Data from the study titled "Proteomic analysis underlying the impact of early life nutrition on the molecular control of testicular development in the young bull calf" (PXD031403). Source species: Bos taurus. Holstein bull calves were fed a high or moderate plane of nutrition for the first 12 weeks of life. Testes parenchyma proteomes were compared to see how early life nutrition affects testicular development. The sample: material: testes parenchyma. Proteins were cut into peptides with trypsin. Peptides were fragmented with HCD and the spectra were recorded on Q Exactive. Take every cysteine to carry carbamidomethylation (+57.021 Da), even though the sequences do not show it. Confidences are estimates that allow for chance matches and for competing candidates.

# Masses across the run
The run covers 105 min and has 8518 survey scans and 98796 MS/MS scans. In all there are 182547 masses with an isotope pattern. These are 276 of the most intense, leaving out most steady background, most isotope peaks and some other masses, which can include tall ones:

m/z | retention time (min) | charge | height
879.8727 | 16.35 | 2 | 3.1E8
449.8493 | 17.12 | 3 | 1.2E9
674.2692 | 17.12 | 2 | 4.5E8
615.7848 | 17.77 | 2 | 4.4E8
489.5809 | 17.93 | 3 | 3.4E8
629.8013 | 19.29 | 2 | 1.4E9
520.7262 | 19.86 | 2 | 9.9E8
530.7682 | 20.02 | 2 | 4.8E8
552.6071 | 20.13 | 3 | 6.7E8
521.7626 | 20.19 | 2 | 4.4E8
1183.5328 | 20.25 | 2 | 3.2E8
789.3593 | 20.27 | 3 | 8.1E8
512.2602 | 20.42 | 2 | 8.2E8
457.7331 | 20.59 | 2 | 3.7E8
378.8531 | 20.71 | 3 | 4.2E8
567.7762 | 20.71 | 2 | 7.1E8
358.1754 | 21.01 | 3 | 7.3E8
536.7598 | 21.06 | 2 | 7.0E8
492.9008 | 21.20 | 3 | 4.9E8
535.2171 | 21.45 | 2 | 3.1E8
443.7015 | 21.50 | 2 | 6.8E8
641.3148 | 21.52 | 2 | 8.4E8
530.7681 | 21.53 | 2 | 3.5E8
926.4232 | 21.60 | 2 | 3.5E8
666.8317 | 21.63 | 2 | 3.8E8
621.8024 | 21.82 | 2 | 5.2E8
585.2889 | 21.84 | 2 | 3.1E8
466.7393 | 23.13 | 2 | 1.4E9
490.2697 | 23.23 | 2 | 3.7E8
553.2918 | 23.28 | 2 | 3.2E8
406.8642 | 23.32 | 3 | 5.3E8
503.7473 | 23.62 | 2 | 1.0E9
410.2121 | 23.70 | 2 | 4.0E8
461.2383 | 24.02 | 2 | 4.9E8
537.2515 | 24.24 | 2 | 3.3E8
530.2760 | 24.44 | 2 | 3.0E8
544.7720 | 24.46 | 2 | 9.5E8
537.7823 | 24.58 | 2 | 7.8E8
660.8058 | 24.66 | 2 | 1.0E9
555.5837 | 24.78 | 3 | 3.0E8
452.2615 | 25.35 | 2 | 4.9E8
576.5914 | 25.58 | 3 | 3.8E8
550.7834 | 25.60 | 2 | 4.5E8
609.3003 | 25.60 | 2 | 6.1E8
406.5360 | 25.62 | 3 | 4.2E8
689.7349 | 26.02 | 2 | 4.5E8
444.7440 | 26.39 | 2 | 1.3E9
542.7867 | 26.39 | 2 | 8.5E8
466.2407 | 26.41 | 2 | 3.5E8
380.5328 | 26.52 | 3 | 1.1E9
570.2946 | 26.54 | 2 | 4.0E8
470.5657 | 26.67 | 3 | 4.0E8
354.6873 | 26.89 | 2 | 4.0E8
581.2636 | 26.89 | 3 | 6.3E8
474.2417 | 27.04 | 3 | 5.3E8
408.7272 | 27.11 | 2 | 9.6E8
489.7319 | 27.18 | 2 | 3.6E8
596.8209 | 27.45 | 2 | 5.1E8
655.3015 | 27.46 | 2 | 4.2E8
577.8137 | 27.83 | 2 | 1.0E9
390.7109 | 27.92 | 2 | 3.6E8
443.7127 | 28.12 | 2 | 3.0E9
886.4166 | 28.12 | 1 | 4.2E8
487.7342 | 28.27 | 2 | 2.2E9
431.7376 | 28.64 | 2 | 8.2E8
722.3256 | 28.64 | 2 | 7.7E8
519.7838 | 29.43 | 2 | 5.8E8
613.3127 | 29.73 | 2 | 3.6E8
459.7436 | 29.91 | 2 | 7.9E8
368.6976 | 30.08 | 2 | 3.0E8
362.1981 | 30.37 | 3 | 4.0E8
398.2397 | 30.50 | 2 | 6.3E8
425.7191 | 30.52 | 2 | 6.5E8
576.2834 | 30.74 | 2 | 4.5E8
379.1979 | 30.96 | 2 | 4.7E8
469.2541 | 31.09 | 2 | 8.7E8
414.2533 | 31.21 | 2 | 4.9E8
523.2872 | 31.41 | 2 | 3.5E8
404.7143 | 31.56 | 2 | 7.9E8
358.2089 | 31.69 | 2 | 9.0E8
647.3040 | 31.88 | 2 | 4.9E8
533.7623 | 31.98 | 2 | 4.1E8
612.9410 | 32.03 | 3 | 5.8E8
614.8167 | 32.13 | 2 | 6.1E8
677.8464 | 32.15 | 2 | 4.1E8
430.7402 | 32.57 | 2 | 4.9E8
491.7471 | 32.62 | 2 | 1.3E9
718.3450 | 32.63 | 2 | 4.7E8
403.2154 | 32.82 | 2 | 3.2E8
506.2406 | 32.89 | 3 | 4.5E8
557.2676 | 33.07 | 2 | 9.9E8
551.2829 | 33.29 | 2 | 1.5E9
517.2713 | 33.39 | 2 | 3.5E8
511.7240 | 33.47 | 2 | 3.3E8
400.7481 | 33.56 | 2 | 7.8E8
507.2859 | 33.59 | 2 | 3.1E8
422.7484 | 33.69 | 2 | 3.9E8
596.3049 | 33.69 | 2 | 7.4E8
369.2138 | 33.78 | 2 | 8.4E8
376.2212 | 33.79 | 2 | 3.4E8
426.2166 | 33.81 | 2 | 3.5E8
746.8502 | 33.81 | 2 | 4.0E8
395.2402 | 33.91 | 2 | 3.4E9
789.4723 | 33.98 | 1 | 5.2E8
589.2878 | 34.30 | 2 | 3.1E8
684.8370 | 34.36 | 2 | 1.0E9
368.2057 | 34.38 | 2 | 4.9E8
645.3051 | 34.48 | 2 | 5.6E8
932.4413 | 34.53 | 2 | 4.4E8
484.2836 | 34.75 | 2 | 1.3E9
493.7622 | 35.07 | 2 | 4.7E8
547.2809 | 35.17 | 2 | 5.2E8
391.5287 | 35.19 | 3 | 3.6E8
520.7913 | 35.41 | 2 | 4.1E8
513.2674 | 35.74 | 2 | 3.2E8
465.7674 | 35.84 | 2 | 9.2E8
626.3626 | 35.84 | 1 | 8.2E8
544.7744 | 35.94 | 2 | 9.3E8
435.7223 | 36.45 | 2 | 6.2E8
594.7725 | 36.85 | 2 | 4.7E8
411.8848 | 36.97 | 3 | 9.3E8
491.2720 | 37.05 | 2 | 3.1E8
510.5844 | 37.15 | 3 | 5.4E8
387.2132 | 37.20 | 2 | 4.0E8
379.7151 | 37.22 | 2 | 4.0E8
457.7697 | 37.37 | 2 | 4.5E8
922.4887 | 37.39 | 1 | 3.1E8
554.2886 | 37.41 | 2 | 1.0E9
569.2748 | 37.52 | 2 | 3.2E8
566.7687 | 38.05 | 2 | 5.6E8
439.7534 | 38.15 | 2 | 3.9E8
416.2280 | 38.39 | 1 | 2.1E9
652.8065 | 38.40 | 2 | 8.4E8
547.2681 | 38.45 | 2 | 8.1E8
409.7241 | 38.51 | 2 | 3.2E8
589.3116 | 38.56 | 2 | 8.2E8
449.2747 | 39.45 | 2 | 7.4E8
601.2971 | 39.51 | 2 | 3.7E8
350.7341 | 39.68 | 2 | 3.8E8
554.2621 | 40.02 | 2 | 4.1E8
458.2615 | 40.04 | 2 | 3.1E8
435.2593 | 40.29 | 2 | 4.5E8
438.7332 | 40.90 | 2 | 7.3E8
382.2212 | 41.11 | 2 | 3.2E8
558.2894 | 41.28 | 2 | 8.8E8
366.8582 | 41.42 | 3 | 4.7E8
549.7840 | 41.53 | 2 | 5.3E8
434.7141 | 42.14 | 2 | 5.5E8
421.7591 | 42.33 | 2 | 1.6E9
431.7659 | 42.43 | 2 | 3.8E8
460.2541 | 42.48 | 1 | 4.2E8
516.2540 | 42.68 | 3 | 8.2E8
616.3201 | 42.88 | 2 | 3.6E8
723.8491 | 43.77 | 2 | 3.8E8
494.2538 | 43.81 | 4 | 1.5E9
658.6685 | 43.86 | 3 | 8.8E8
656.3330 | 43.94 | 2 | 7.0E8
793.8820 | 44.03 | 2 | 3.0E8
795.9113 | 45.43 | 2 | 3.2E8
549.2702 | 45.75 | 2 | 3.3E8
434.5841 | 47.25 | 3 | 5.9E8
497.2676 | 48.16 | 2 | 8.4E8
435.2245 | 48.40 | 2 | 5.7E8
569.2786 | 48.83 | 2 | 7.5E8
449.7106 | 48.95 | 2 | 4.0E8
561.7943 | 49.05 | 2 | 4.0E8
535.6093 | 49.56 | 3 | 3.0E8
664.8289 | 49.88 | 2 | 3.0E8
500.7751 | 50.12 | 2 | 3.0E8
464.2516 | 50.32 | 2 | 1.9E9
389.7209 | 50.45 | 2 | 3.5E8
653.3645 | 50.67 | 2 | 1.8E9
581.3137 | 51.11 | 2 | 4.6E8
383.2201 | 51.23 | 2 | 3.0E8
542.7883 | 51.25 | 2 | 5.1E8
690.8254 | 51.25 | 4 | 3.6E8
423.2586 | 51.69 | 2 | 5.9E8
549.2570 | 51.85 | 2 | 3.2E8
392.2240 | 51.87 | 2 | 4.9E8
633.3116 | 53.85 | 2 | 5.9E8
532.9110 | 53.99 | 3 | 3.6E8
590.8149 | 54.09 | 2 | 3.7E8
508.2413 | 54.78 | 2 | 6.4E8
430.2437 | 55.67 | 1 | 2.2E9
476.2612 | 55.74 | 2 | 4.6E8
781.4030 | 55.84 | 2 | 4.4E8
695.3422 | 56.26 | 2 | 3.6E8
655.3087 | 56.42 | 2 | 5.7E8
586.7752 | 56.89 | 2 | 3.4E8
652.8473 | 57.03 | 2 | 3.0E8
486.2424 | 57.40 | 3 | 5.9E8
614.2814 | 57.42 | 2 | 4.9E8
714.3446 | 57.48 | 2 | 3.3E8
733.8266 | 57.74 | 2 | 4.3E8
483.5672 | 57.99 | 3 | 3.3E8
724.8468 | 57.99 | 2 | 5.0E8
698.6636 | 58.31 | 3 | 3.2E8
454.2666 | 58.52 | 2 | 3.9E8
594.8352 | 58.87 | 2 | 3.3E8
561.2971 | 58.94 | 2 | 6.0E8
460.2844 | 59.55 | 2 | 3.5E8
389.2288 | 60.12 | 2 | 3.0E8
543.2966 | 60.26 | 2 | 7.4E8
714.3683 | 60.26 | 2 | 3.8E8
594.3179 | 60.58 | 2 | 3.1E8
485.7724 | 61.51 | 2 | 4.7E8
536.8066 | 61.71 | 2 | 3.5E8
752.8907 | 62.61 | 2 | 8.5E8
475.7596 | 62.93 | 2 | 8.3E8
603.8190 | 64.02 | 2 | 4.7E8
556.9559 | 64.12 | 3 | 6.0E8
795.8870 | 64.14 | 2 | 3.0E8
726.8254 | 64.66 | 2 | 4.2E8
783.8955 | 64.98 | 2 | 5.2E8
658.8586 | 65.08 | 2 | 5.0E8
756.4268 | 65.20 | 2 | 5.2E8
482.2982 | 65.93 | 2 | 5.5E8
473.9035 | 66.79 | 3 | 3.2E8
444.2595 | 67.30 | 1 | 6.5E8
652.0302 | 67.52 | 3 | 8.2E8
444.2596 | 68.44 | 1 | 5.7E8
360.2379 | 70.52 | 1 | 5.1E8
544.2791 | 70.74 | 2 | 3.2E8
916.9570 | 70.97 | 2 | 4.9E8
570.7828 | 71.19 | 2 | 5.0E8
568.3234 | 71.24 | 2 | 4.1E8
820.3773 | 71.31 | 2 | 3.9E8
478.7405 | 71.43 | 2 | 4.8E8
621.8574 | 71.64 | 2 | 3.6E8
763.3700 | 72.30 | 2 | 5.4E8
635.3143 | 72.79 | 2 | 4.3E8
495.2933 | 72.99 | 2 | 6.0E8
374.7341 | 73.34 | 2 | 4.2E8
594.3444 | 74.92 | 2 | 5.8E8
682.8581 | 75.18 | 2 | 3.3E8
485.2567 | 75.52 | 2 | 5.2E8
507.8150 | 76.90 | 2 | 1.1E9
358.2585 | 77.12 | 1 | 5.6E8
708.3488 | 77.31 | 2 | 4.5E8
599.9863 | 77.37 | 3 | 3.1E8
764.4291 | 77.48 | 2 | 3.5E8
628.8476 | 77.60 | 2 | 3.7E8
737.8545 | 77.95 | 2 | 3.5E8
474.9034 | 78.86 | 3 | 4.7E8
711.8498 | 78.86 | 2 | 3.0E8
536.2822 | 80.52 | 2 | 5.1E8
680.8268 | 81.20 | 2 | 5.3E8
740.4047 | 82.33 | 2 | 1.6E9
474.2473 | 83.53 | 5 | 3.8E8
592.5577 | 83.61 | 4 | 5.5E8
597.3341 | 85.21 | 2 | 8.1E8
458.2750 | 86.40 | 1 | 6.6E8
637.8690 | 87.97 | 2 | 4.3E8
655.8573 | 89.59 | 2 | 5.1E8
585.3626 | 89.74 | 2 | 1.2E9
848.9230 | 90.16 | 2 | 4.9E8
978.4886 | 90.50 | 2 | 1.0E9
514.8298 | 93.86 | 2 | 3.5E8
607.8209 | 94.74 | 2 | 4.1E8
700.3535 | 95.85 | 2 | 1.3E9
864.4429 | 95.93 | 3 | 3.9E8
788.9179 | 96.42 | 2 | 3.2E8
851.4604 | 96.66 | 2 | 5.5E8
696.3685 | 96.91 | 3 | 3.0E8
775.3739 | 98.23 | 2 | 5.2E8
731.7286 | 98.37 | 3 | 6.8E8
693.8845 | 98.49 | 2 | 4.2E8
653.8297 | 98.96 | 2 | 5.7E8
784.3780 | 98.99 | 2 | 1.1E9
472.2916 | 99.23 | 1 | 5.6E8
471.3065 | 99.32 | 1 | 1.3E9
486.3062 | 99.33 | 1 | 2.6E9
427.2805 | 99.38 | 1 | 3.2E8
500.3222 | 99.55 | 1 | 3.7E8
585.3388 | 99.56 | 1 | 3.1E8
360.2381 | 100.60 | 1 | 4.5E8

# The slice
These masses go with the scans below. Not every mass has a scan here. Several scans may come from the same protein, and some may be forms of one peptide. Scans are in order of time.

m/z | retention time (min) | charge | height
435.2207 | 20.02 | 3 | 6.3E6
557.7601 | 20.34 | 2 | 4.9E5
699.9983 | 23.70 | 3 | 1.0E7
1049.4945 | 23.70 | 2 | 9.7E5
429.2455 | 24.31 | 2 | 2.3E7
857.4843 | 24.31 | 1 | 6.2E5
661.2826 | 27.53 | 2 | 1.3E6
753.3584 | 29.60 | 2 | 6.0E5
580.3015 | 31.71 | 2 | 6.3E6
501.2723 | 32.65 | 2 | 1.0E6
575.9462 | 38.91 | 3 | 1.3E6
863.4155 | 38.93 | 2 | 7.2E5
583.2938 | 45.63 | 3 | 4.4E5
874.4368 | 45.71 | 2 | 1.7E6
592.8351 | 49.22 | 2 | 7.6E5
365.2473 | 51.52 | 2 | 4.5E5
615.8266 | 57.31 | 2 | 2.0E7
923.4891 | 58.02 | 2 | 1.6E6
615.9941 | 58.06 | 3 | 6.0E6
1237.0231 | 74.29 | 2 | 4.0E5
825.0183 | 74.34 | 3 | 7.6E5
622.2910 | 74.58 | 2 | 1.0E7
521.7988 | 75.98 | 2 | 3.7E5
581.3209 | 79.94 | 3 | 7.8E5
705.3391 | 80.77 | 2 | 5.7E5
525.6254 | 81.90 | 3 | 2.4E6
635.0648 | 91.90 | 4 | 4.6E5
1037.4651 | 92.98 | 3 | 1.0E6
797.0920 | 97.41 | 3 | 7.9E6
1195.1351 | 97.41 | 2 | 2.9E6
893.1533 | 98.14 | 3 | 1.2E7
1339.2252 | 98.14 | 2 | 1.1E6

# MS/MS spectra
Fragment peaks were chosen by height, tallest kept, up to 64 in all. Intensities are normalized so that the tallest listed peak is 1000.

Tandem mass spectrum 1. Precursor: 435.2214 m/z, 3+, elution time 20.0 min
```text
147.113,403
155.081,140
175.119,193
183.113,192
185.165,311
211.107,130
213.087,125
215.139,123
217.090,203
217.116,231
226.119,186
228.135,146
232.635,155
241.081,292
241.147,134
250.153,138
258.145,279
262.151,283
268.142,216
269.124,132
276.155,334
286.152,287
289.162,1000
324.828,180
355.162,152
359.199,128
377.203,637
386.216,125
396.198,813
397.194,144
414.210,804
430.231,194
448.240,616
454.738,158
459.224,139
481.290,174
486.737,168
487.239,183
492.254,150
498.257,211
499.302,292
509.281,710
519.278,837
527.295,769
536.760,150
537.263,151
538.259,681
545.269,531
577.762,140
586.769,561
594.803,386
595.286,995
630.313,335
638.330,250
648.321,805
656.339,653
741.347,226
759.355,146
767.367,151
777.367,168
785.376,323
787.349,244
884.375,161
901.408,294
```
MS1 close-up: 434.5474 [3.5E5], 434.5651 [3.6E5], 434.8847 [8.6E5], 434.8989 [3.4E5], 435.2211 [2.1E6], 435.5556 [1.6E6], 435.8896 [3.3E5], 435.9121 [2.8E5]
Possible sequences: {"ERQLEEAATEK": "99%"}
Source protein: Nuclear mitotic apparatus protein 1 (NUMA1, A0ABI0P0E9)
Annotation: 147.113: y1 | 276.155: y2 | 377.203: y3 | 448.240: y4 | 519.278: y5 | 648.321: y6 | 777.367: y7 | 286.152: b2 | 414.210: b3 | 527.295: b4 | 656.339: b5 | 785.376: b6 | 258.145: y2-H2O | 430.231: y4-H2O | 630.313: y6-H2O | 759.355: y7-H2O | 268.142: b2-H2O | 269.124: b2-NH3 | 396.198: b3-H2O | 509.281: b4-H2O | 638.330: b5-H2O | 767.367: b6-H2O | 386.216: a3 | 499.302: a4

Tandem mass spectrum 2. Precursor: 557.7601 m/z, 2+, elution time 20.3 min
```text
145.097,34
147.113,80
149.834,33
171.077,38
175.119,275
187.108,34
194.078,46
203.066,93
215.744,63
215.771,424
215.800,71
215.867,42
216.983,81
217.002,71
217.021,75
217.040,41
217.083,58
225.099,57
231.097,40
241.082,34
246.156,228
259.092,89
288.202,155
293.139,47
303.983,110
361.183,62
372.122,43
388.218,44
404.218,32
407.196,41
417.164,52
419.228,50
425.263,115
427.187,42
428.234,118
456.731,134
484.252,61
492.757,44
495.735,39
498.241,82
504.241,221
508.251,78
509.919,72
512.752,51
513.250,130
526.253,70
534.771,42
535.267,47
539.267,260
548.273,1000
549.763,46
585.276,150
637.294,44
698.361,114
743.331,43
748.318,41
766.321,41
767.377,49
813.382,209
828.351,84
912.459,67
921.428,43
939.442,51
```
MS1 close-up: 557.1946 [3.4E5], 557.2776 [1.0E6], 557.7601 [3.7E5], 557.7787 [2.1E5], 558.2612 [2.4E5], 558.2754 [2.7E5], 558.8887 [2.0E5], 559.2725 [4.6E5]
Possible sequences: {"SDVDLSHGER": "99%"}
Source protein: Pericentrin (PCNT, E1BKZ0)
Annotation: 175.119: y1 | 361.183: y3 | 498.241: y4 | 585.276: y5 | 293.139: y5^2+ | 698.361: y6 | 813.382: y7 | 407.196: y7^2+ | 912.459: y8 | 456.731: y8^2+ | 203.066: b2 | 417.164: b4

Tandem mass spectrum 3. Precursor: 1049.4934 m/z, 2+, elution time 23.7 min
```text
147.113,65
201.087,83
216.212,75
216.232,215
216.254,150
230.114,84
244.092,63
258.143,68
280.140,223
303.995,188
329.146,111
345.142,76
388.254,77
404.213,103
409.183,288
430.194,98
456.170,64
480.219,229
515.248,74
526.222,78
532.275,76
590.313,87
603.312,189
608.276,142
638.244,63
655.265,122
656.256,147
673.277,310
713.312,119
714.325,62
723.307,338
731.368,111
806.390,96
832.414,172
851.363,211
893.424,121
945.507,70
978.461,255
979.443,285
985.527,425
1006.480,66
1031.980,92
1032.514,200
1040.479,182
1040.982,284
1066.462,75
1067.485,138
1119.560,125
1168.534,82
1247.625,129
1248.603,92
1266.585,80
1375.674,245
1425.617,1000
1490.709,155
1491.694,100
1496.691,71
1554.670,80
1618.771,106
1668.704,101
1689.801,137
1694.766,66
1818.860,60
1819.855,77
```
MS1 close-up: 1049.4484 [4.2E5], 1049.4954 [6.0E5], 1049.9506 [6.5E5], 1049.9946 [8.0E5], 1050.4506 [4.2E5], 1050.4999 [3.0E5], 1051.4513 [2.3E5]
Possible sequences: {"AAHEAQDGAQSSLTQAQQEK": "99%"}
Source protein: Nuclear mitotic apparatus protein 1 (NUMA1, A0ABI0P0E9)
Annotation: 147.113: y1 | 404.213: y3 | 532.275: y4 | 603.312: y5 | 731.368: y6 | 832.414: y7 | 945.507: y8 | 1032.514: y9 | 1119.560: y10 | 1247.625: y11 | 1375.674: y13 | 1490.709: y14 | 1618.771: y15 | 1689.801: y16 | 1818.860: y17 | 978.461: y18^2+ | 280.140: b3 | 409.183: b4 | 480.219: b5 | 608.276: b6 | 723.307: b7 | 851.363: b9 | 1066.462: b11 | 1266.585: b13 | 1694.766: b17 | 258.143: y2-H2O | 515.248: y4-NH3 | 1040.479: precursor-H2O^2+ | 1040.982: precursor-NH3^2+ | 230.114: internal TQ | 244.092: internal QD | 1819.855: y17 isotope
Probably mixed in: AEQTNEPCTSSSSESDLQK (2+, m/z 1049.45): 201.087: b2 | 329.146: b3 | 388.254: y3 | 430.194: b4 | 590.313: y5 | 673.277: b6 | 806.390: y7 | 893.424: y8 | 1067.485: y10 | 1168.534: y11 | 1425.617: y13 | 1668.704: y15

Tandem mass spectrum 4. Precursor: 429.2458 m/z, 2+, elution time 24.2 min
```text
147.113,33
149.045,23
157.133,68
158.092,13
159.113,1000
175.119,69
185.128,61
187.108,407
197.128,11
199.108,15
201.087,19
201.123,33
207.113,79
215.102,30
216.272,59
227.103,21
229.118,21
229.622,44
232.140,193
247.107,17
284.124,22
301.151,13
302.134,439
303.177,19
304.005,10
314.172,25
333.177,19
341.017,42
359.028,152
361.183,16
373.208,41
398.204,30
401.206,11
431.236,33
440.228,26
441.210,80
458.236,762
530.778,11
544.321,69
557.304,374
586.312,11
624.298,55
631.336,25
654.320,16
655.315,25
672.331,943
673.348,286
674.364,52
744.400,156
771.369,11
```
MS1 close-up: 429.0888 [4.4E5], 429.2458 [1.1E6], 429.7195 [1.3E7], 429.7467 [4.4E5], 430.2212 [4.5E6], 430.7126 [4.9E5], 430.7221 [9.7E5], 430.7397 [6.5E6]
Possible sequences: {"IAELQQR": "90%"}
Source protein: Nuclear mitotic apparatus protein 1 (NUMA1, A0ABI0P0E9)
Annotation: 175.119: y1 | 303.177: y2 | 431.236: y3 | 544.321: y4 | 744.400: y6 | 185.128: b2 | 314.172: b3 | 158.092: y1-NH3 | 157.133: a2
Probably mixed in: SVDVPEGR (2+, m/z 429.72): 187.108: b2 | 232.140: y2 | 302.134: b3 | 361.183: y3 | 401.206: b4 | 458.236: y4 | 557.304: y5 | 672.331: y6

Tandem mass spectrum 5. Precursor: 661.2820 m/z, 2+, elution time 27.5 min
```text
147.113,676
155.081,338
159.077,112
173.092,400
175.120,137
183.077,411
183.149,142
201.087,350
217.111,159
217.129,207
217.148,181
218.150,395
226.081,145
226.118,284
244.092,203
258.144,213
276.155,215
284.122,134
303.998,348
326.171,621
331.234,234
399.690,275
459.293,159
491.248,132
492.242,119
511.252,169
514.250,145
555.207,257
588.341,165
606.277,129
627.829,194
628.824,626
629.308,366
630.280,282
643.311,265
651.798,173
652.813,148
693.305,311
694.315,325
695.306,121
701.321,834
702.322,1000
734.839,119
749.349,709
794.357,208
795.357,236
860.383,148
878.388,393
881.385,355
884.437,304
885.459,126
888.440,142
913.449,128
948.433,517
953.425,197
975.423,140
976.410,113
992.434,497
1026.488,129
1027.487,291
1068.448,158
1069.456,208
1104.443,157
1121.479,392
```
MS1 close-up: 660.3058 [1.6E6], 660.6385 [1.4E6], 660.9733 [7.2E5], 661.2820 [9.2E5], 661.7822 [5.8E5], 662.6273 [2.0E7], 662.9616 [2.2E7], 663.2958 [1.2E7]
Possible sequences: {"EAENECEQ[Deamidated]LAK": "75%", "something else": "25%"}
Source protein: Nuclear mitotic apparatus protein 1 (NUMA1, A0ABI0P0E9), if the peptide is right
Annotation: 147.113: y1 | 218.150: y2 | 331.234: y3 | 749.349: y6 | 878.388: y7 | 992.434: y8 | 1121.479: y9 | 201.087: b2 | 860.383: y7-H2O | 1104.443: y9-NH3 | 183.077: b2-H2O | 555.207: b5-H2O | 173.092: a2

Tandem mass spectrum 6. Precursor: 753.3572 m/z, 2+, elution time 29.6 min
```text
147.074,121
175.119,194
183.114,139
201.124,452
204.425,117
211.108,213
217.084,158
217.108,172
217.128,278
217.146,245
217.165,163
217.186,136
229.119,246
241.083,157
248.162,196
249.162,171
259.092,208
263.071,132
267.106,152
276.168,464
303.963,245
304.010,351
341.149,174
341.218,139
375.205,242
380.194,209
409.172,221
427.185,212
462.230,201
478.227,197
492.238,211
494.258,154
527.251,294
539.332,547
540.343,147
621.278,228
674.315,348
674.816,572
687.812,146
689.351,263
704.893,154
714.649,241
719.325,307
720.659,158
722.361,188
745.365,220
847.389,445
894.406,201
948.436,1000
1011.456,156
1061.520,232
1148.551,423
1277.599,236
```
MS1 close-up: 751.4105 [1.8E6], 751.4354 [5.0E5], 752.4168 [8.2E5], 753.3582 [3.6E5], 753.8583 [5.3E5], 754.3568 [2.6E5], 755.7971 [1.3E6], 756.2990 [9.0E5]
Possible sequences: {"EVESLTQEQSEAR": "99%"}
Source protein: Pericentrin (PCNT, E1BKZ0)
Annotation: 175.119: y1 | 462.230: y4 | 719.325: y6 | 847.389: y7 | 948.436: y8 | 1061.520: y9 | 1148.551: y10 | 1277.599: y11 | 229.119: b2 | 211.108: b2-H2O | 427.185: b4-H2O | 201.124: a2

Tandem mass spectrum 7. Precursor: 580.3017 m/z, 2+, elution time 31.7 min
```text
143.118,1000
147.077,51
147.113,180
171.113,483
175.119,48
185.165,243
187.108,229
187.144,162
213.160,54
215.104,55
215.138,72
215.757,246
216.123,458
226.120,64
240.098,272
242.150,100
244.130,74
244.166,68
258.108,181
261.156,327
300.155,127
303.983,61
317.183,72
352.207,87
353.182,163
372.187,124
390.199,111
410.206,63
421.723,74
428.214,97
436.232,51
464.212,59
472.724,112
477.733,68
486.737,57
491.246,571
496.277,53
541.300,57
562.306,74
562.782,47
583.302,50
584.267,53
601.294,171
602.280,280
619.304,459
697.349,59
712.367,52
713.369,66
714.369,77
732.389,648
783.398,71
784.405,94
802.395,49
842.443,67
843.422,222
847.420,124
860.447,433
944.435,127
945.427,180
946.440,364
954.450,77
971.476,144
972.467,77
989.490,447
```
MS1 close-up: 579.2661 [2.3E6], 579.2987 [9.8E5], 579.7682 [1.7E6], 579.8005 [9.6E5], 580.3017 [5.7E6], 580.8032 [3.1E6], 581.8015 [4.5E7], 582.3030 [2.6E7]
Possible sequences: {"GLEQLQTENK": "99%"}
Source protein: Nuclear mitotic apparatus protein 1 (NUMA1, A0ABI0P0E9)
Annotation: 147.113: y1 | 261.156: y2 | 390.199: y3 | 491.246: y4 | 619.304: y5 | 732.389: y6 | 860.447: y7 | 989.490: y8 | 171.113: b2 | 300.155: b3 | 428.214: b4 | 541.300: b5 | 244.130: y2-NH3 | 372.187: y3-H2O | 601.294: y5-H2O | 602.280: y5-NH3 | 842.443: y7-H2O | 843.422: y7-NH3 | 421.723: y7-H2O^2+ | 971.476: y8-H2O | 972.467: y8-NH3 | 486.737: y8-NH3^2+ | 410.206: b4-H2O | 143.118: a2 | 240.098: internal EQ-H2O | 242.150: internal QL | 258.108: internal EQ

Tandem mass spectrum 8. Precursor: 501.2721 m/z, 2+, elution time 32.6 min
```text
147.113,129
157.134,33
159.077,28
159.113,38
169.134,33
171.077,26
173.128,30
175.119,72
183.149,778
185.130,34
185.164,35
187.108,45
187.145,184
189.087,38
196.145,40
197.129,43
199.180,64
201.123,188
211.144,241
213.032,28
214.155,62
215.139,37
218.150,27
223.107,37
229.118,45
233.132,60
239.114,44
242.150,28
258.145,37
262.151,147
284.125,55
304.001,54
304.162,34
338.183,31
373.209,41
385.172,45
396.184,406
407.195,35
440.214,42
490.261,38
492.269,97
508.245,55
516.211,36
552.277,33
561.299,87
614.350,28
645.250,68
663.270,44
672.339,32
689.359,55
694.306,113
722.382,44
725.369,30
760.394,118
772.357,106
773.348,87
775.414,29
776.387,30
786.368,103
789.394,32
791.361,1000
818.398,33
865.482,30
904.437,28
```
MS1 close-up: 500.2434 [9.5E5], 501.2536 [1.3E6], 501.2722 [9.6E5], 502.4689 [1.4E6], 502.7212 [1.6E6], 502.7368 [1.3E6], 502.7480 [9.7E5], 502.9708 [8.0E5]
Possible sequences: {"QLAQALDSR": "90%"}
Source protein: Pericentrin (PCNT, E1BKZ0)
Annotation: 175.119: y1 | 262.151: y2 | 490.261: y4 | 561.299: y5 | 689.359: y6 | 760.394: y7 | 242.150: b2 | 722.382: b7-H2O | 214.155: a2 | 492.269: precursor-H2O^2+

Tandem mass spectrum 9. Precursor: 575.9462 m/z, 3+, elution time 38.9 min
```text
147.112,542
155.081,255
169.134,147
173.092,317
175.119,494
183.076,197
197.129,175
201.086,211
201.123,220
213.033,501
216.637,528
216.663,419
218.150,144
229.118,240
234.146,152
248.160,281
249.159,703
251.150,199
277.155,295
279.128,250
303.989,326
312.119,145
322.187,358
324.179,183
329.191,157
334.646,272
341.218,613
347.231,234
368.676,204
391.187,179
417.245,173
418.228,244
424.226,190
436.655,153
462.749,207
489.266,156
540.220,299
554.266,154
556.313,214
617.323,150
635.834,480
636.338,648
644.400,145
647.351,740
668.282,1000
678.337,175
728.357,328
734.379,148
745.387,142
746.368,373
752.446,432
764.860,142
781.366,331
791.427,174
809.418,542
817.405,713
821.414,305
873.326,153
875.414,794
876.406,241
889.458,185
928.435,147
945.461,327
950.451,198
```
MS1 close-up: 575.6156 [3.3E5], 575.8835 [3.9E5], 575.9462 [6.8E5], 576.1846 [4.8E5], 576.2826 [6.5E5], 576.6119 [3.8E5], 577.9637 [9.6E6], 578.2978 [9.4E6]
Possible sequences: {"HLCQ[Deamidated]QLQAEQAAAEK": "90%", "HLCQQ[Deamidated]LQAEQAAAEK": "5%"}
Too few site-determining ions to place the modification firmly.
Source protein: Nuclear mitotic apparatus protein 1 (NUMA1, A0ABI0P0E9)
Annotation for the leading candidate: 147.112: y1 | 418.228: y4 | 489.266: y5 | 617.323: y6 | 746.368: y7 | 817.405: y8 | 945.461: y9 | 251.150: b2 | 540.220: b4 | 668.282: b5 | 334.646: b5^2+ | 781.366: b6 | 391.187: b6^2+ | 728.357: y7-H2O | 928.435: y9-NH3

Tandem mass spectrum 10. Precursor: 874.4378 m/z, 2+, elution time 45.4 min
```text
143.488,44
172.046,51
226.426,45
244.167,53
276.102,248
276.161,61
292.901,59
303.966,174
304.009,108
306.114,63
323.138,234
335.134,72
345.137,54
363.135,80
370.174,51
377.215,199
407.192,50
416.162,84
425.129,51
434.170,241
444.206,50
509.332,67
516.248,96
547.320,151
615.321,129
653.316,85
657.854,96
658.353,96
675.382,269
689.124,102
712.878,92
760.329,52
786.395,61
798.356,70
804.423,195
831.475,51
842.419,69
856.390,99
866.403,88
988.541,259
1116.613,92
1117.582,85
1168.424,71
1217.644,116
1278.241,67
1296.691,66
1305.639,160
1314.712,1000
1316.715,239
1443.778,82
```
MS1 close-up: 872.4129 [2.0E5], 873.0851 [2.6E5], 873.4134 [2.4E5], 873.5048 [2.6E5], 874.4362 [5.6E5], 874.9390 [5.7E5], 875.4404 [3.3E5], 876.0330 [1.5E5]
Possible sequences: {"ASM[Oxidation]QPTQIAEGAGITTR": "99%"}
Source protein: Nuclear mitotic apparatus protein 1 (NUMA1, A0ABI0P0E9)
Annotation: 377.215: y3 | 547.320: y5 | 675.382: y7 | 804.423: y8 | 988.541: y10 | 1116.613: y11 | 1217.644: y12 | 1314.712: y13 | 657.854: y13^2+ | 306.114: b3 | 434.170: b4 | 760.329: b7 | 658.353: y7-NH3 | 1296.691: y13-H2O | 712.878: y14-H2O^2+ | 370.174: b4-CH4SO | 416.162: b4-H2O | 856.390: b8-NH3 | 276.102: internal M[Oxidation]Q | 363.135: internal SM[Oxidation]Q

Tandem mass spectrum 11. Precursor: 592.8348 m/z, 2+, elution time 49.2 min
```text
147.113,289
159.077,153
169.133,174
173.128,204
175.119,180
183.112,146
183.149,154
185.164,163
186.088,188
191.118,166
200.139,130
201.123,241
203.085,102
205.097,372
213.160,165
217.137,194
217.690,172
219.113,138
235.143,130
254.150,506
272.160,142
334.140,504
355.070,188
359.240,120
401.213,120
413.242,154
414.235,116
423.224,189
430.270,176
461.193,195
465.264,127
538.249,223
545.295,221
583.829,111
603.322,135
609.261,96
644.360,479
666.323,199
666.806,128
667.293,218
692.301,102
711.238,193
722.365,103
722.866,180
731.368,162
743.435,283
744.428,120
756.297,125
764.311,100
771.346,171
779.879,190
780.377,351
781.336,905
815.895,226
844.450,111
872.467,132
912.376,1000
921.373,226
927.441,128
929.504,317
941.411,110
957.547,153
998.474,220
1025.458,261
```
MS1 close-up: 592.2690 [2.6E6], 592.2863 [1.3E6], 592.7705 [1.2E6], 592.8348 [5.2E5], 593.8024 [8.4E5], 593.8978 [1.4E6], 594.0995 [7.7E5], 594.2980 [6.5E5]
Possible sequences: {"QVLIQGEEIR": "90%"}
Source protein: Pericentrin (PCNT, E1BKZ0)
Annotation: 175.119: y1 | 731.368: y6 | 844.450: y7 | 957.547: y8 | 200.139: a2 | 583.829: precursor-H2O^2+

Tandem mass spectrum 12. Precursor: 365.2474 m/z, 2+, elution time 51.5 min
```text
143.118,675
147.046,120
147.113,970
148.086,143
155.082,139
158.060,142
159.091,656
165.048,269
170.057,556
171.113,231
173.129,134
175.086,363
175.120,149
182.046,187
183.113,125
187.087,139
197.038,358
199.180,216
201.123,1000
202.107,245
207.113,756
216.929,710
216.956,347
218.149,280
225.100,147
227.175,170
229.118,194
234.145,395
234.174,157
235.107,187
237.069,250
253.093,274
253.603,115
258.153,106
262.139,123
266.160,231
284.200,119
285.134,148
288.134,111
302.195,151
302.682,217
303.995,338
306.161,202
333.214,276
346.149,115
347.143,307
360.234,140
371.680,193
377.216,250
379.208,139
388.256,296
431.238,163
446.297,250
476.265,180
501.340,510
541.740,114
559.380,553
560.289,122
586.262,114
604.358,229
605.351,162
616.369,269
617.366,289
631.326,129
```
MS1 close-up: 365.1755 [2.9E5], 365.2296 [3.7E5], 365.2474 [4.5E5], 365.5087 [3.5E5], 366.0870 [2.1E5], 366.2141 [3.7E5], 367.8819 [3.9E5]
Possible sequences: {"GLLIVSK": "95%"}
Source protein: Signal peptide peptidase-like 2B (SPPL2B, A0AAA9T6M5)
Annotation: 147.113: y1 | 234.145: y2 | 333.214: y3 | 446.297: y4 | 559.380: y5 | 171.113: b2 | 284.200: b3 | 143.118: a2

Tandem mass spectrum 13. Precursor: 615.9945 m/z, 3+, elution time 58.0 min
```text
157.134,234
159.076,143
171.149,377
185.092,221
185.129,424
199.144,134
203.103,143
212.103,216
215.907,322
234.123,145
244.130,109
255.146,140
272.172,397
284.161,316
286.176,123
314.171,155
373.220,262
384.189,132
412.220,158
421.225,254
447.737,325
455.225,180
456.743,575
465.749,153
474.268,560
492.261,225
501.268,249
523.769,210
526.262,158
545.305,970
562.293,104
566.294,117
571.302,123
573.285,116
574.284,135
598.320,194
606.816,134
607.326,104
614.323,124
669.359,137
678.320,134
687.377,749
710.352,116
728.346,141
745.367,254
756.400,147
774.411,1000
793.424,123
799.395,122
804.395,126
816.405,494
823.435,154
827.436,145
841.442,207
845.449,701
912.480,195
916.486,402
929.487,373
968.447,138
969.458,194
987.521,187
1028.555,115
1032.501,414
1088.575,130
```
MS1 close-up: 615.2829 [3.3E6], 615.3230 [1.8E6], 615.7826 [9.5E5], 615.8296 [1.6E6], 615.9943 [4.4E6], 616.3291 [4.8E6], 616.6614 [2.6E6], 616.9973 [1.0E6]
Possible sequences: {"IATTAASAATAAASAAATTPR": "99%"}
Source protein: Nuclear mitotic apparatus protein 1 (NUMA1, A0ABI0P0E9)
Annotation: 272.172: y2 | 373.220: y3 | 474.268: y4 | 545.305: y5 | 774.411: y8 | 845.449: y9 | 916.486: y10 | 987.521: y11 | 1088.575: y12 | 185.129: b2 | 286.176: b3 | 255.146: y2-NH3 | 756.400: y8-H2O | 827.436: y9-H2O | 571.302: y13-H2O^2+ | 606.816: y14-H2O^2+ | 598.320: b7-H2O | 669.359: b8-H2O | 841.442: b10-H2O | 912.480: b11-H2O | 157.134: a2 | 159.076: internal AS | 185.092: internal TT-H2O | 203.103: internal TT | 244.130: internal TAA

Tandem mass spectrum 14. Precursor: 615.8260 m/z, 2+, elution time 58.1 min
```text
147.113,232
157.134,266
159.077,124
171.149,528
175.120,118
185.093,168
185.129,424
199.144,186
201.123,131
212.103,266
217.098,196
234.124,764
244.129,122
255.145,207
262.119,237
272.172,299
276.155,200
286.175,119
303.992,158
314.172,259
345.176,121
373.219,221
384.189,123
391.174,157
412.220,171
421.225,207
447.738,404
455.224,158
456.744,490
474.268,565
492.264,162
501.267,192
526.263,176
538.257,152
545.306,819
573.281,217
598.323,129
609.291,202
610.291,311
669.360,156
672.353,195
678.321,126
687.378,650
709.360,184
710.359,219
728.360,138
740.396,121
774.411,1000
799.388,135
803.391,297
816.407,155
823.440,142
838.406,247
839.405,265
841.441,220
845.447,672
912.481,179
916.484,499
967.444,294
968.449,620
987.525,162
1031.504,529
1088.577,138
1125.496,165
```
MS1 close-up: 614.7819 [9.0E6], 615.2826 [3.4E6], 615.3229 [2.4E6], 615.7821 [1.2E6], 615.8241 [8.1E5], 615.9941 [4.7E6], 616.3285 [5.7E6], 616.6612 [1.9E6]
Relative to scan 13, the neutral mass is about 615.32 Da lighter. Shared peaks include that scan's y3, y4, y5, y8, y9, y10, y11 and y12.
Possible sequences: {"AATAAASAAATTPR": "99%"}
Source protein: Nuclear mitotic apparatus protein 1 (NUMA1, A0ABI0P0E9)
Annotation: 175.120: y1 | 272.172: y2 | 373.219: y3 | 474.268: y4 | 545.306: y5 | 687.378: y7 | 774.411: y8 | 845.447: y9 | 916.484: y10 | 987.525: y11 | 1088.577: y12 | 244.129: b3 | 255.145: y2-NH3 | 669.360: y7-H2O | 526.263: b7-H2O | 345.176: internal AATT

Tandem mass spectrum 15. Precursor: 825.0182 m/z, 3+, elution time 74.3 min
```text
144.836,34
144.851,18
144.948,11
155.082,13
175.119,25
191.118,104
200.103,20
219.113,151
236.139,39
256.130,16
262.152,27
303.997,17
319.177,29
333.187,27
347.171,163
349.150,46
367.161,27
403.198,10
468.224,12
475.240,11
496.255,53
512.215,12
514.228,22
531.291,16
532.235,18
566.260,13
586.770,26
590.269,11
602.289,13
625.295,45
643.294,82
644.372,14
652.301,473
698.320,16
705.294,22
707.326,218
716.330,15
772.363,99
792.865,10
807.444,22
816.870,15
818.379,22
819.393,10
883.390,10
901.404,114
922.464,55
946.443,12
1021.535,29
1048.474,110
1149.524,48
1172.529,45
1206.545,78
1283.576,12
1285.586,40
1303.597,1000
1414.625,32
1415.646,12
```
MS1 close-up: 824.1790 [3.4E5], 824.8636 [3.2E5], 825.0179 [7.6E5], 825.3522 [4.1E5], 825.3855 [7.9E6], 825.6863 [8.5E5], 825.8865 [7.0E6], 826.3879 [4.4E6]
Possible sequences: {"NSFYVGTCQDEPEQLDDWNR": "90%"}
Source protein: Nuclear mitotic apparatus protein 1 (NUMA1, A0ABI0P0E9)
Annotation: 175.119: y1 | 475.240: y3 | 590.269: y4 | 705.294: y5 | 818.379: y6 | 946.443: y7 | 1172.529: y9 | 586.770: y9^2+ | 349.150: b3 | 512.215: b4 | 1283.576: y10-H2O
Probably mixed in: FAQPGTFEFEYASR (2+, m/z 825.38): 219.113: b2 | 262.152: y2 | 333.187: y3 | 347.171: b3 | 496.255: y4 | 602.289: b6 | 625.295: y5 | 772.363: y6 | 901.404: y7 | 1048.474: y8 | 1149.524: y9 | 1206.545: y10 | 1303.597: y11

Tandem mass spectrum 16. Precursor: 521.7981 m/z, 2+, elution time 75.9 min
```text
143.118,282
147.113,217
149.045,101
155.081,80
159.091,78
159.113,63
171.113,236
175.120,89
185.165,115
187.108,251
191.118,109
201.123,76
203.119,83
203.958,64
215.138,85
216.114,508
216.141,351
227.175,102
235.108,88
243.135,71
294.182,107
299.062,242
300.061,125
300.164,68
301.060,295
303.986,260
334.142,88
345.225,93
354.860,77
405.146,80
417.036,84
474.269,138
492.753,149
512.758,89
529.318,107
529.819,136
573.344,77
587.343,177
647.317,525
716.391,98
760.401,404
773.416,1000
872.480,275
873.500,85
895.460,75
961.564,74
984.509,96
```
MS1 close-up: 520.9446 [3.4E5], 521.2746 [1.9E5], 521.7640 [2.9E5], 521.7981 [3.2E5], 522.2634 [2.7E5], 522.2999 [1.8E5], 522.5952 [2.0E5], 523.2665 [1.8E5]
Possible sequences: {"GLVGELEGLR": "99%"}
Source protein: Pericentrin (PCNT, E1BKZ0)
Annotation: 175.120: y1 | 345.225: y3 | 474.269: y4 | 587.343: y5 | 294.182: y5^2+ | 716.391: y6 | 773.416: y7 | 872.480: y8 | 171.113: b2 | 143.118: a2

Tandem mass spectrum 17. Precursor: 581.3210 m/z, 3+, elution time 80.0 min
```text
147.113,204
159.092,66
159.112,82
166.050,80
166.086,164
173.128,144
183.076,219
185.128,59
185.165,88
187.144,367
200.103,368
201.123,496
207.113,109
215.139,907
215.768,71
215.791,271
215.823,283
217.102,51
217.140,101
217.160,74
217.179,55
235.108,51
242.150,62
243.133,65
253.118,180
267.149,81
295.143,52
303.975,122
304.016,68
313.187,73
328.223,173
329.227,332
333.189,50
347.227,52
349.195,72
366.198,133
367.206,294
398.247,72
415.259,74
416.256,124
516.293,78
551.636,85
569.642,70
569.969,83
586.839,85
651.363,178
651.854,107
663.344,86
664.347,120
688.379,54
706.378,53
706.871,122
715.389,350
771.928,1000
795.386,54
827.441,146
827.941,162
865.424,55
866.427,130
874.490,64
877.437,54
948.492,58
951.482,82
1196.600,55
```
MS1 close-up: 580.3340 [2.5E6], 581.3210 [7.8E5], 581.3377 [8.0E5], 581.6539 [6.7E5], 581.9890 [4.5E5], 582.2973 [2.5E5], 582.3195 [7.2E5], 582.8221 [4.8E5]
Possible sequences: {"AQLQEQVRALEESLK": "90%"}
Source protein: Nuclear mitotic apparatus protein 1 (NUMA1, A0ABI0P0E9)
Annotation: 147.113: y1 | 347.227: y3 | 586.839: y10^2+ | 651.363: y11^2+ | 715.389: y12^2+ | 771.928: y13^2+ | 200.103: b2 | 313.187: b3 | 706.378: y12-H2O^2+ | 706.871: y12-NH3^2+ | 827.441: y14-NH3^2+ | 183.076: b2-NH3 | 827.941: y14-NH3^2+ isotope

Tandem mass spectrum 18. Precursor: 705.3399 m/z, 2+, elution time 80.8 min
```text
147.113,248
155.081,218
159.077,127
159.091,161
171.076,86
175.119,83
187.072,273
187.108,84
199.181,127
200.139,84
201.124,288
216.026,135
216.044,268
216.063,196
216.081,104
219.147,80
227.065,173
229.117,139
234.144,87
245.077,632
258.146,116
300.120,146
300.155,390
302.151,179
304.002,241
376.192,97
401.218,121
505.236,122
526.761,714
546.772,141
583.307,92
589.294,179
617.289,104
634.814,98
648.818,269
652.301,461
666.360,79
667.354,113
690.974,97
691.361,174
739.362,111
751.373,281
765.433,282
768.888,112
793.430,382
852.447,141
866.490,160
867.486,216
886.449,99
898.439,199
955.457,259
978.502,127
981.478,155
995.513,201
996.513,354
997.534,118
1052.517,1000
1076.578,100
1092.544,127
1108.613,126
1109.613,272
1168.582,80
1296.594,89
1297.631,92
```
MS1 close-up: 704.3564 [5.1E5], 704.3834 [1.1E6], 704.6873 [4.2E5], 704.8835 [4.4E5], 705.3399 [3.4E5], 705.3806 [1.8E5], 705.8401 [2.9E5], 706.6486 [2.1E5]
Possible sequences: {"EDLPGFVFESNR": "99%"}
Source protein: E3 ubiquitin-protein ligase (HECTD1, E1BLD1)
Annotation: 175.119: y1 | 376.192: y3 | 505.236: y4 | 652.301: y5 | 751.373: y6 | 898.439: y7 | 955.457: y8 | 1052.517: y9 | 526.761: y9^2+ | 583.307: y10^2+ | 245.077: b2 | 227.065: b2-H2O | 302.151: internal PGF | 401.218: internal PGFV

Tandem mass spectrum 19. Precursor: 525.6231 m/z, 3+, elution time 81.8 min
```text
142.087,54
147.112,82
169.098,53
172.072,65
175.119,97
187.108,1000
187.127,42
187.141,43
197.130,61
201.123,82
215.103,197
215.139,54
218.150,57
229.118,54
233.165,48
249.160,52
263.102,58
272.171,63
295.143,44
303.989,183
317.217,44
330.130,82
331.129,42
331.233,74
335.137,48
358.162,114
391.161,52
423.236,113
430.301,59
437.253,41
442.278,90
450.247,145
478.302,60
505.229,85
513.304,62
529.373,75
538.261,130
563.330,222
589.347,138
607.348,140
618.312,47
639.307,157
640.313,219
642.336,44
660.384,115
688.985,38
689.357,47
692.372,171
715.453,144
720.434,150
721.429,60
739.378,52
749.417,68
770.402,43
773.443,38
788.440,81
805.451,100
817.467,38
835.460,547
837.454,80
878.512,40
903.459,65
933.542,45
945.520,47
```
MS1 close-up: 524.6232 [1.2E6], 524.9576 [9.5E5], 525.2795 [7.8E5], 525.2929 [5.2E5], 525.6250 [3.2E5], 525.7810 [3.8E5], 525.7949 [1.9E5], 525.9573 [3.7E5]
Possible sequences: {"LTAQVEQLELFQR": "99%"}
Source protein: Nuclear mitotic apparatus protein 1 (NUMA1, A0ABI0P0E9)
Annotation: 175.119: y1 | 450.247: y3 | 563.330: y4 | 692.372: y5 | 805.451: y6 | 215.139: b2 | 513.304: b5 | 642.336: b6 | 770.402: b7 | 788.440: y6-NH3 | 197.130: b2-H2O | 187.141: a2
Probably mixed in: DVDLEFLAK (2+, m/z 525.28): 147.112: y1 | 215.103: b2 | 218.150: y2 | 330.130: b3 | 331.233: y3 | 478.302: y4 | 607.348: y5 | 835.460: y7

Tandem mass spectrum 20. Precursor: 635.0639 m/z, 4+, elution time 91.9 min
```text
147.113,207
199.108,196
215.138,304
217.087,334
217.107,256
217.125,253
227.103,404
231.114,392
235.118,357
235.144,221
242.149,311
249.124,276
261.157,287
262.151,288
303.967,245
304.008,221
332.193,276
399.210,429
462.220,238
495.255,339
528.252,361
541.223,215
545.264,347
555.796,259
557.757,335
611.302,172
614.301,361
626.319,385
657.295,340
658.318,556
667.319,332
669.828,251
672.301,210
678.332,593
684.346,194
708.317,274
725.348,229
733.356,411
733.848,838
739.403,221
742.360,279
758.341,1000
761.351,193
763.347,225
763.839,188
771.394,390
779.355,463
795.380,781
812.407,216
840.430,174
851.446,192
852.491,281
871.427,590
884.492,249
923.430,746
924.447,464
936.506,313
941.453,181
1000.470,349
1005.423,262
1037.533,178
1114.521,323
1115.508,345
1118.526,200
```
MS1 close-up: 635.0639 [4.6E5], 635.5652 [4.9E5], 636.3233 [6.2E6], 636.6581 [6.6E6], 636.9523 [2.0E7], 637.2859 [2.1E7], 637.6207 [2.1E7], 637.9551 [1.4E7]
Possible sequences: {"EFASHLQQLQGALNELTEEHSR": "99%"}
Source protein: Nuclear mitotic apparatus protein 1 (NUMA1, A0ABI0P0E9)
Annotation: 262.151: y2 | 399.210: y3 | 528.252: y4 | 657.295: y5 | 758.341: y6 | 871.427: y7 | 1000.470: y8 | 1114.521: y9 | 557.757: y9^2+ | 614.301: y10^2+ | 678.332: y12^2+ | 742.360: y13^2+ | 941.453: b8 | 733.356: y13-H2O^2+ | 733.848: y13-NH3^2+ | 667.319: b6-H2O | 795.380: b7-H2O | 923.430: b8-H2O | 462.220: b8-H2O^2+ | 611.302: b11-H2O^2+ | 249.124: a2 | 215.138: internal LT | 242.149: internal LQ

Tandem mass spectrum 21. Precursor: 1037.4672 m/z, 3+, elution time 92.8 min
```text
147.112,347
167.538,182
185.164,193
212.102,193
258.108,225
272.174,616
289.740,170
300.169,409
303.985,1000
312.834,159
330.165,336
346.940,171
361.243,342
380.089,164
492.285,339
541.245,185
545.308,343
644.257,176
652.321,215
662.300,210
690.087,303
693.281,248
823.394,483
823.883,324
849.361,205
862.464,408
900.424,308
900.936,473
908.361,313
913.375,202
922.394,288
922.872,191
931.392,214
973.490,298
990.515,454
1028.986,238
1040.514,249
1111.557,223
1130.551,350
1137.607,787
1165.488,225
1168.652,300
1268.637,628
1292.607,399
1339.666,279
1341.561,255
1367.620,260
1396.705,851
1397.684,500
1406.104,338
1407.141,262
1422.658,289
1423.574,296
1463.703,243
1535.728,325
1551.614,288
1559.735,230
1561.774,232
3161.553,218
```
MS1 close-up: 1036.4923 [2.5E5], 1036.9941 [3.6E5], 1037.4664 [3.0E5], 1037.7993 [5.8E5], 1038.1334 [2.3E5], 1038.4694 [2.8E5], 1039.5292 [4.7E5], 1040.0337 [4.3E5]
Possible sequences: {"ERYEDSQQEEEQYGAMFQEQLMTLK": "99%"}
Source protein: Nuclear mitotic apparatus protein 1 (NUMA1, A0ABI0P0E9)
Annotation: 147.112: y1 | 361.243: y3 | 492.285: y4 | 862.464: y7 | 990.515: y8 | 1137.607: y9 | 1268.637: y10 | 1339.666: y11 | 1396.705: y12 | 1559.735: y13 | 693.281: b5 | 908.361: b7 | 1165.488: b9 | 1423.574: b11 | 1551.614: b12 | 973.490: y8-NH3 | 900.424: y15-NH3^2+ | 1028.986: y17-H2O^2+ | 913.375: b15-NH3^2+

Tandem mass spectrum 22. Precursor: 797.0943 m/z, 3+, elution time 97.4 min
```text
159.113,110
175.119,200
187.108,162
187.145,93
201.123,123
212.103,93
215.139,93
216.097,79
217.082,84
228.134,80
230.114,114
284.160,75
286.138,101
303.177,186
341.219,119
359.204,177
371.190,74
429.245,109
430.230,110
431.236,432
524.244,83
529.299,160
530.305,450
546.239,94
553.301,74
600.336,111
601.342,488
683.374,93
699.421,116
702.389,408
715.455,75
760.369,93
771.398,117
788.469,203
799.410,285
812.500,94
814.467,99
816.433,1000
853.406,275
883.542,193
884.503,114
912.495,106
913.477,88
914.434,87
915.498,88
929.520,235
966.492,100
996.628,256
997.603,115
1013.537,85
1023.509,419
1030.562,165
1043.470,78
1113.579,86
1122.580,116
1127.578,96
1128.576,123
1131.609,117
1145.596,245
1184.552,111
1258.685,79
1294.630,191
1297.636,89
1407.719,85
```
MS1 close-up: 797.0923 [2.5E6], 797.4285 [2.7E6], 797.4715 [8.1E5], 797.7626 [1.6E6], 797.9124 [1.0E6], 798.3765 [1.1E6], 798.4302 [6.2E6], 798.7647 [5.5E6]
Possible sequences: {"LSTQVATLTSELDTLNTAVQQR": "99%"}
Source protein: Nuclear mitotic apparatus protein 1 (NUMA1, A0ABI0P0E9)
Annotation: 175.119: y1 | 303.177: y2 | 431.236: y3 | 530.305: y4 | 601.342: y5 | 702.389: y6 | 816.433: y7 | 929.520: y8 | 1030.562: y9 | 1145.596: y10 | 1258.685: y11 | 201.123: b2 | 430.230: b4 | 529.299: b5 | 600.336: b6 | 814.467: b8 | 799.410: y7-NH3 | 912.495: y8-NH3 | 1013.537: y9-NH3 | 1127.578: y10-H2O | 284.160: b3-H2O | 683.374: b7-H2O | 1113.579: b11-H2O | 187.145: internal TL-CO | 212.103: internal TQ-H2O | 215.139: internal TL | 216.097: internal NT | 217.082: internal SE | 228.134: internal QV | 230.114: internal TQ | 1128.576: y10-H2O isotope
Probably mixed in: SVLGDVGITEVFSDR (2+, m/z 797.41): 187.108: b2 | 524.244: y4 | 853.406: y7 | 966.492: y8 | 1023.509: y9 | 1122.580: y10 | 1294.630: y12 | 1407.719: y13

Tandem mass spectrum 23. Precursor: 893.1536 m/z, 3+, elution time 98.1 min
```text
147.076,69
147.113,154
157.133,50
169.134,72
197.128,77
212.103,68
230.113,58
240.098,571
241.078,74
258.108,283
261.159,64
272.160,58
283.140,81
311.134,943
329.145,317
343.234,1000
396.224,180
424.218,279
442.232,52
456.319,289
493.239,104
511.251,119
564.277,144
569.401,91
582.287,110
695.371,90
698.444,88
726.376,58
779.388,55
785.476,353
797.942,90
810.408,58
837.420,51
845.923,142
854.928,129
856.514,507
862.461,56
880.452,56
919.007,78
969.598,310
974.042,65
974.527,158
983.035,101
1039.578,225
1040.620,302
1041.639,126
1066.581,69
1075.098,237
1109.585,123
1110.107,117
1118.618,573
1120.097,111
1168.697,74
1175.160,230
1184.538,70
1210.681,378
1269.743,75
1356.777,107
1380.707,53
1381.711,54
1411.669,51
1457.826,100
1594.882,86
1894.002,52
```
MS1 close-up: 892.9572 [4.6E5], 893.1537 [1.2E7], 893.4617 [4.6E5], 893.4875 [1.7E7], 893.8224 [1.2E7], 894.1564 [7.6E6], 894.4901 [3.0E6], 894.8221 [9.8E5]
Possible sequences: {"EQALSALQLEHTSTQALASELLPVK": "99%"}
Source protein: Nuclear mitotic apparatus protein 1 (NUMA1, A0ABI0P0E9)
Annotation: 147.113: y1 | 343.234: y3 | 456.319: y4 | 569.401: y5 | 698.444: y6 | 785.476: y7 | 856.514: y8 | 969.598: y9 | 1168.697: y11 | 1269.743: y12 | 1356.777: y13 | 1457.826: y14 | 1594.882: y15 | 797.942: y15^2+ | 862.461: y16^2+ | 919.007: y17^2+ | 983.035: y18^2+ | 1039.578: y19^2+ | 1075.098: y20^2+ | 1118.618: y21^2+ | 1175.160: y22^2+ | 1210.681: y23^2+ | 258.108: b2 | 329.145: b3 | 442.232: b4 | 854.928: b16^2+ | 974.527: y18-NH3^2+ | 1066.581: y20-NH3^2+ | 1110.107: y21-NH3^2+ | 240.098: b2-H2O | 311.134: b3-H2O | 424.218: b4-H2O | 511.251: b5-H2O | 582.287: b6-H2O | 695.371: b7-H2O | 810.408: b15-H2O^2+ | 845.923: b16-H2O^2+ | 230.113: a2 | 169.134: internal PV-CO | 197.128: internal PV | 272.160: internal ALS

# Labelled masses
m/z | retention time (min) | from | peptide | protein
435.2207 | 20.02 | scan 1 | ERQLEEAATEK | NUMA1
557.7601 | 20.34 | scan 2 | SDVDLSHGER | PCNT
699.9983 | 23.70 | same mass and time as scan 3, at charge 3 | AAHEAQDGAQSSLTQAQQEK | NUMA1
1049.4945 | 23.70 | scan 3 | AAHEAQDGAQSSLTQAQQEK | NUMA1
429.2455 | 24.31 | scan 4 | IAELQQR | NUMA1
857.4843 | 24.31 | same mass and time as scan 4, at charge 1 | IAELQQR | NUMA1
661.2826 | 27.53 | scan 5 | EAENECEQ[Deamidated]LAK (uncertain) | NUMA1, if the peptide is right
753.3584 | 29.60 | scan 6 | EVESLTQEQSEAR | PCNT
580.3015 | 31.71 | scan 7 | GLEQLQTENK | NUMA1
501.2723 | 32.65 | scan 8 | QLAQALDSR | PCNT
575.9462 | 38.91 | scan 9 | HLCQ[Deamidated]QLQAEQAAAEK (site uncertain) | NUMA1
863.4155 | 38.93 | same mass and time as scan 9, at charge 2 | HLCQ[Deamidated]QLQAEQAAAEK (site uncertain) | NUMA1
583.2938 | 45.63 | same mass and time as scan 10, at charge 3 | ASM[Oxidation]QPTQIAEGAGITTR | NUMA1
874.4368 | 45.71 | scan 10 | ASM[Oxidation]QPTQIAEGAGITTR | NUMA1
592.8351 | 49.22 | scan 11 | QVLIQGEEIR | PCNT
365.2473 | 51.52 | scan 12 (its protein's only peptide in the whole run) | GLLIVSK | SPPL2B (rests on one peptide)
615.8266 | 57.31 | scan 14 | AATAAASAAATTPR | NUMA1
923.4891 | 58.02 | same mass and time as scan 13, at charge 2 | IATTAASAATAAASAAATTPR | NUMA1
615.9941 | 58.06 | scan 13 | IATTAASAATAAASAAATTPR | NUMA1
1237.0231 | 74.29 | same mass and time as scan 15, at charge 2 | NSFYVGTCQDEPEQLDDWNR | NUMA1
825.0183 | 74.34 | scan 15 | NSFYVGTCQDEPEQLDDWNR | NUMA1
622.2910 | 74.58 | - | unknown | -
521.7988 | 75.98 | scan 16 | GLVGELEGLR | PCNT
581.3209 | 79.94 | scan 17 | AQLQEQVRALEESLK | NUMA1
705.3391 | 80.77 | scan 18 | EDLPGFVFESNR | HECTD1
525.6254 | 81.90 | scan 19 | LTAQVEQLELFQR | NUMA1
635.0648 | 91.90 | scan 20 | EFASHLQQLQGALNELTEEHSR | NUMA1
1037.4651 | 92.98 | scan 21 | ERYEDSQQEEEQYGAMFQEQLMTLK | NUMA1
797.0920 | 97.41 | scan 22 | LSTQVATLTSELDTLNTAVQQR | NUMA1
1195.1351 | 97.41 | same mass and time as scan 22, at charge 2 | LSTQVATLTSELDTLNTAVQQR | NUMA1
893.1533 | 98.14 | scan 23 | EQALSALQLEHTSTQALASELLPVK | NUMA1
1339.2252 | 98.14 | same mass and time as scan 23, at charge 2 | EQALSALQLEHTSTQALASELLPVK | NUMA1

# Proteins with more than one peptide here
- Scans 1, 3, 4, 7, 9, 10, 13, 14, 15, 17, 19, 20, 21, 22 and 23: 15 peptides of Nuclear mitotic apparatus protein 1 (NUMA1, A0ABI0P0E9). These scans cover residues 328-349, 495-516, 563-573, 625-644, 697-711, 814-838, 1339-1378, 1532-1544, 1635-1644, 1898-1924, 1966-1982 and 2087-2107 of its 2114 residues. Scan 5 may belong here too.
- Scans 2, 6, 8, 11 and 16: 5 peptides of Pericentrin (PCNT, E1BKZ0). These scans cover residues 1000-1009, 1222-1231, 1272-1284, 1418-1427 and 1867-1875 of its 3175 residues.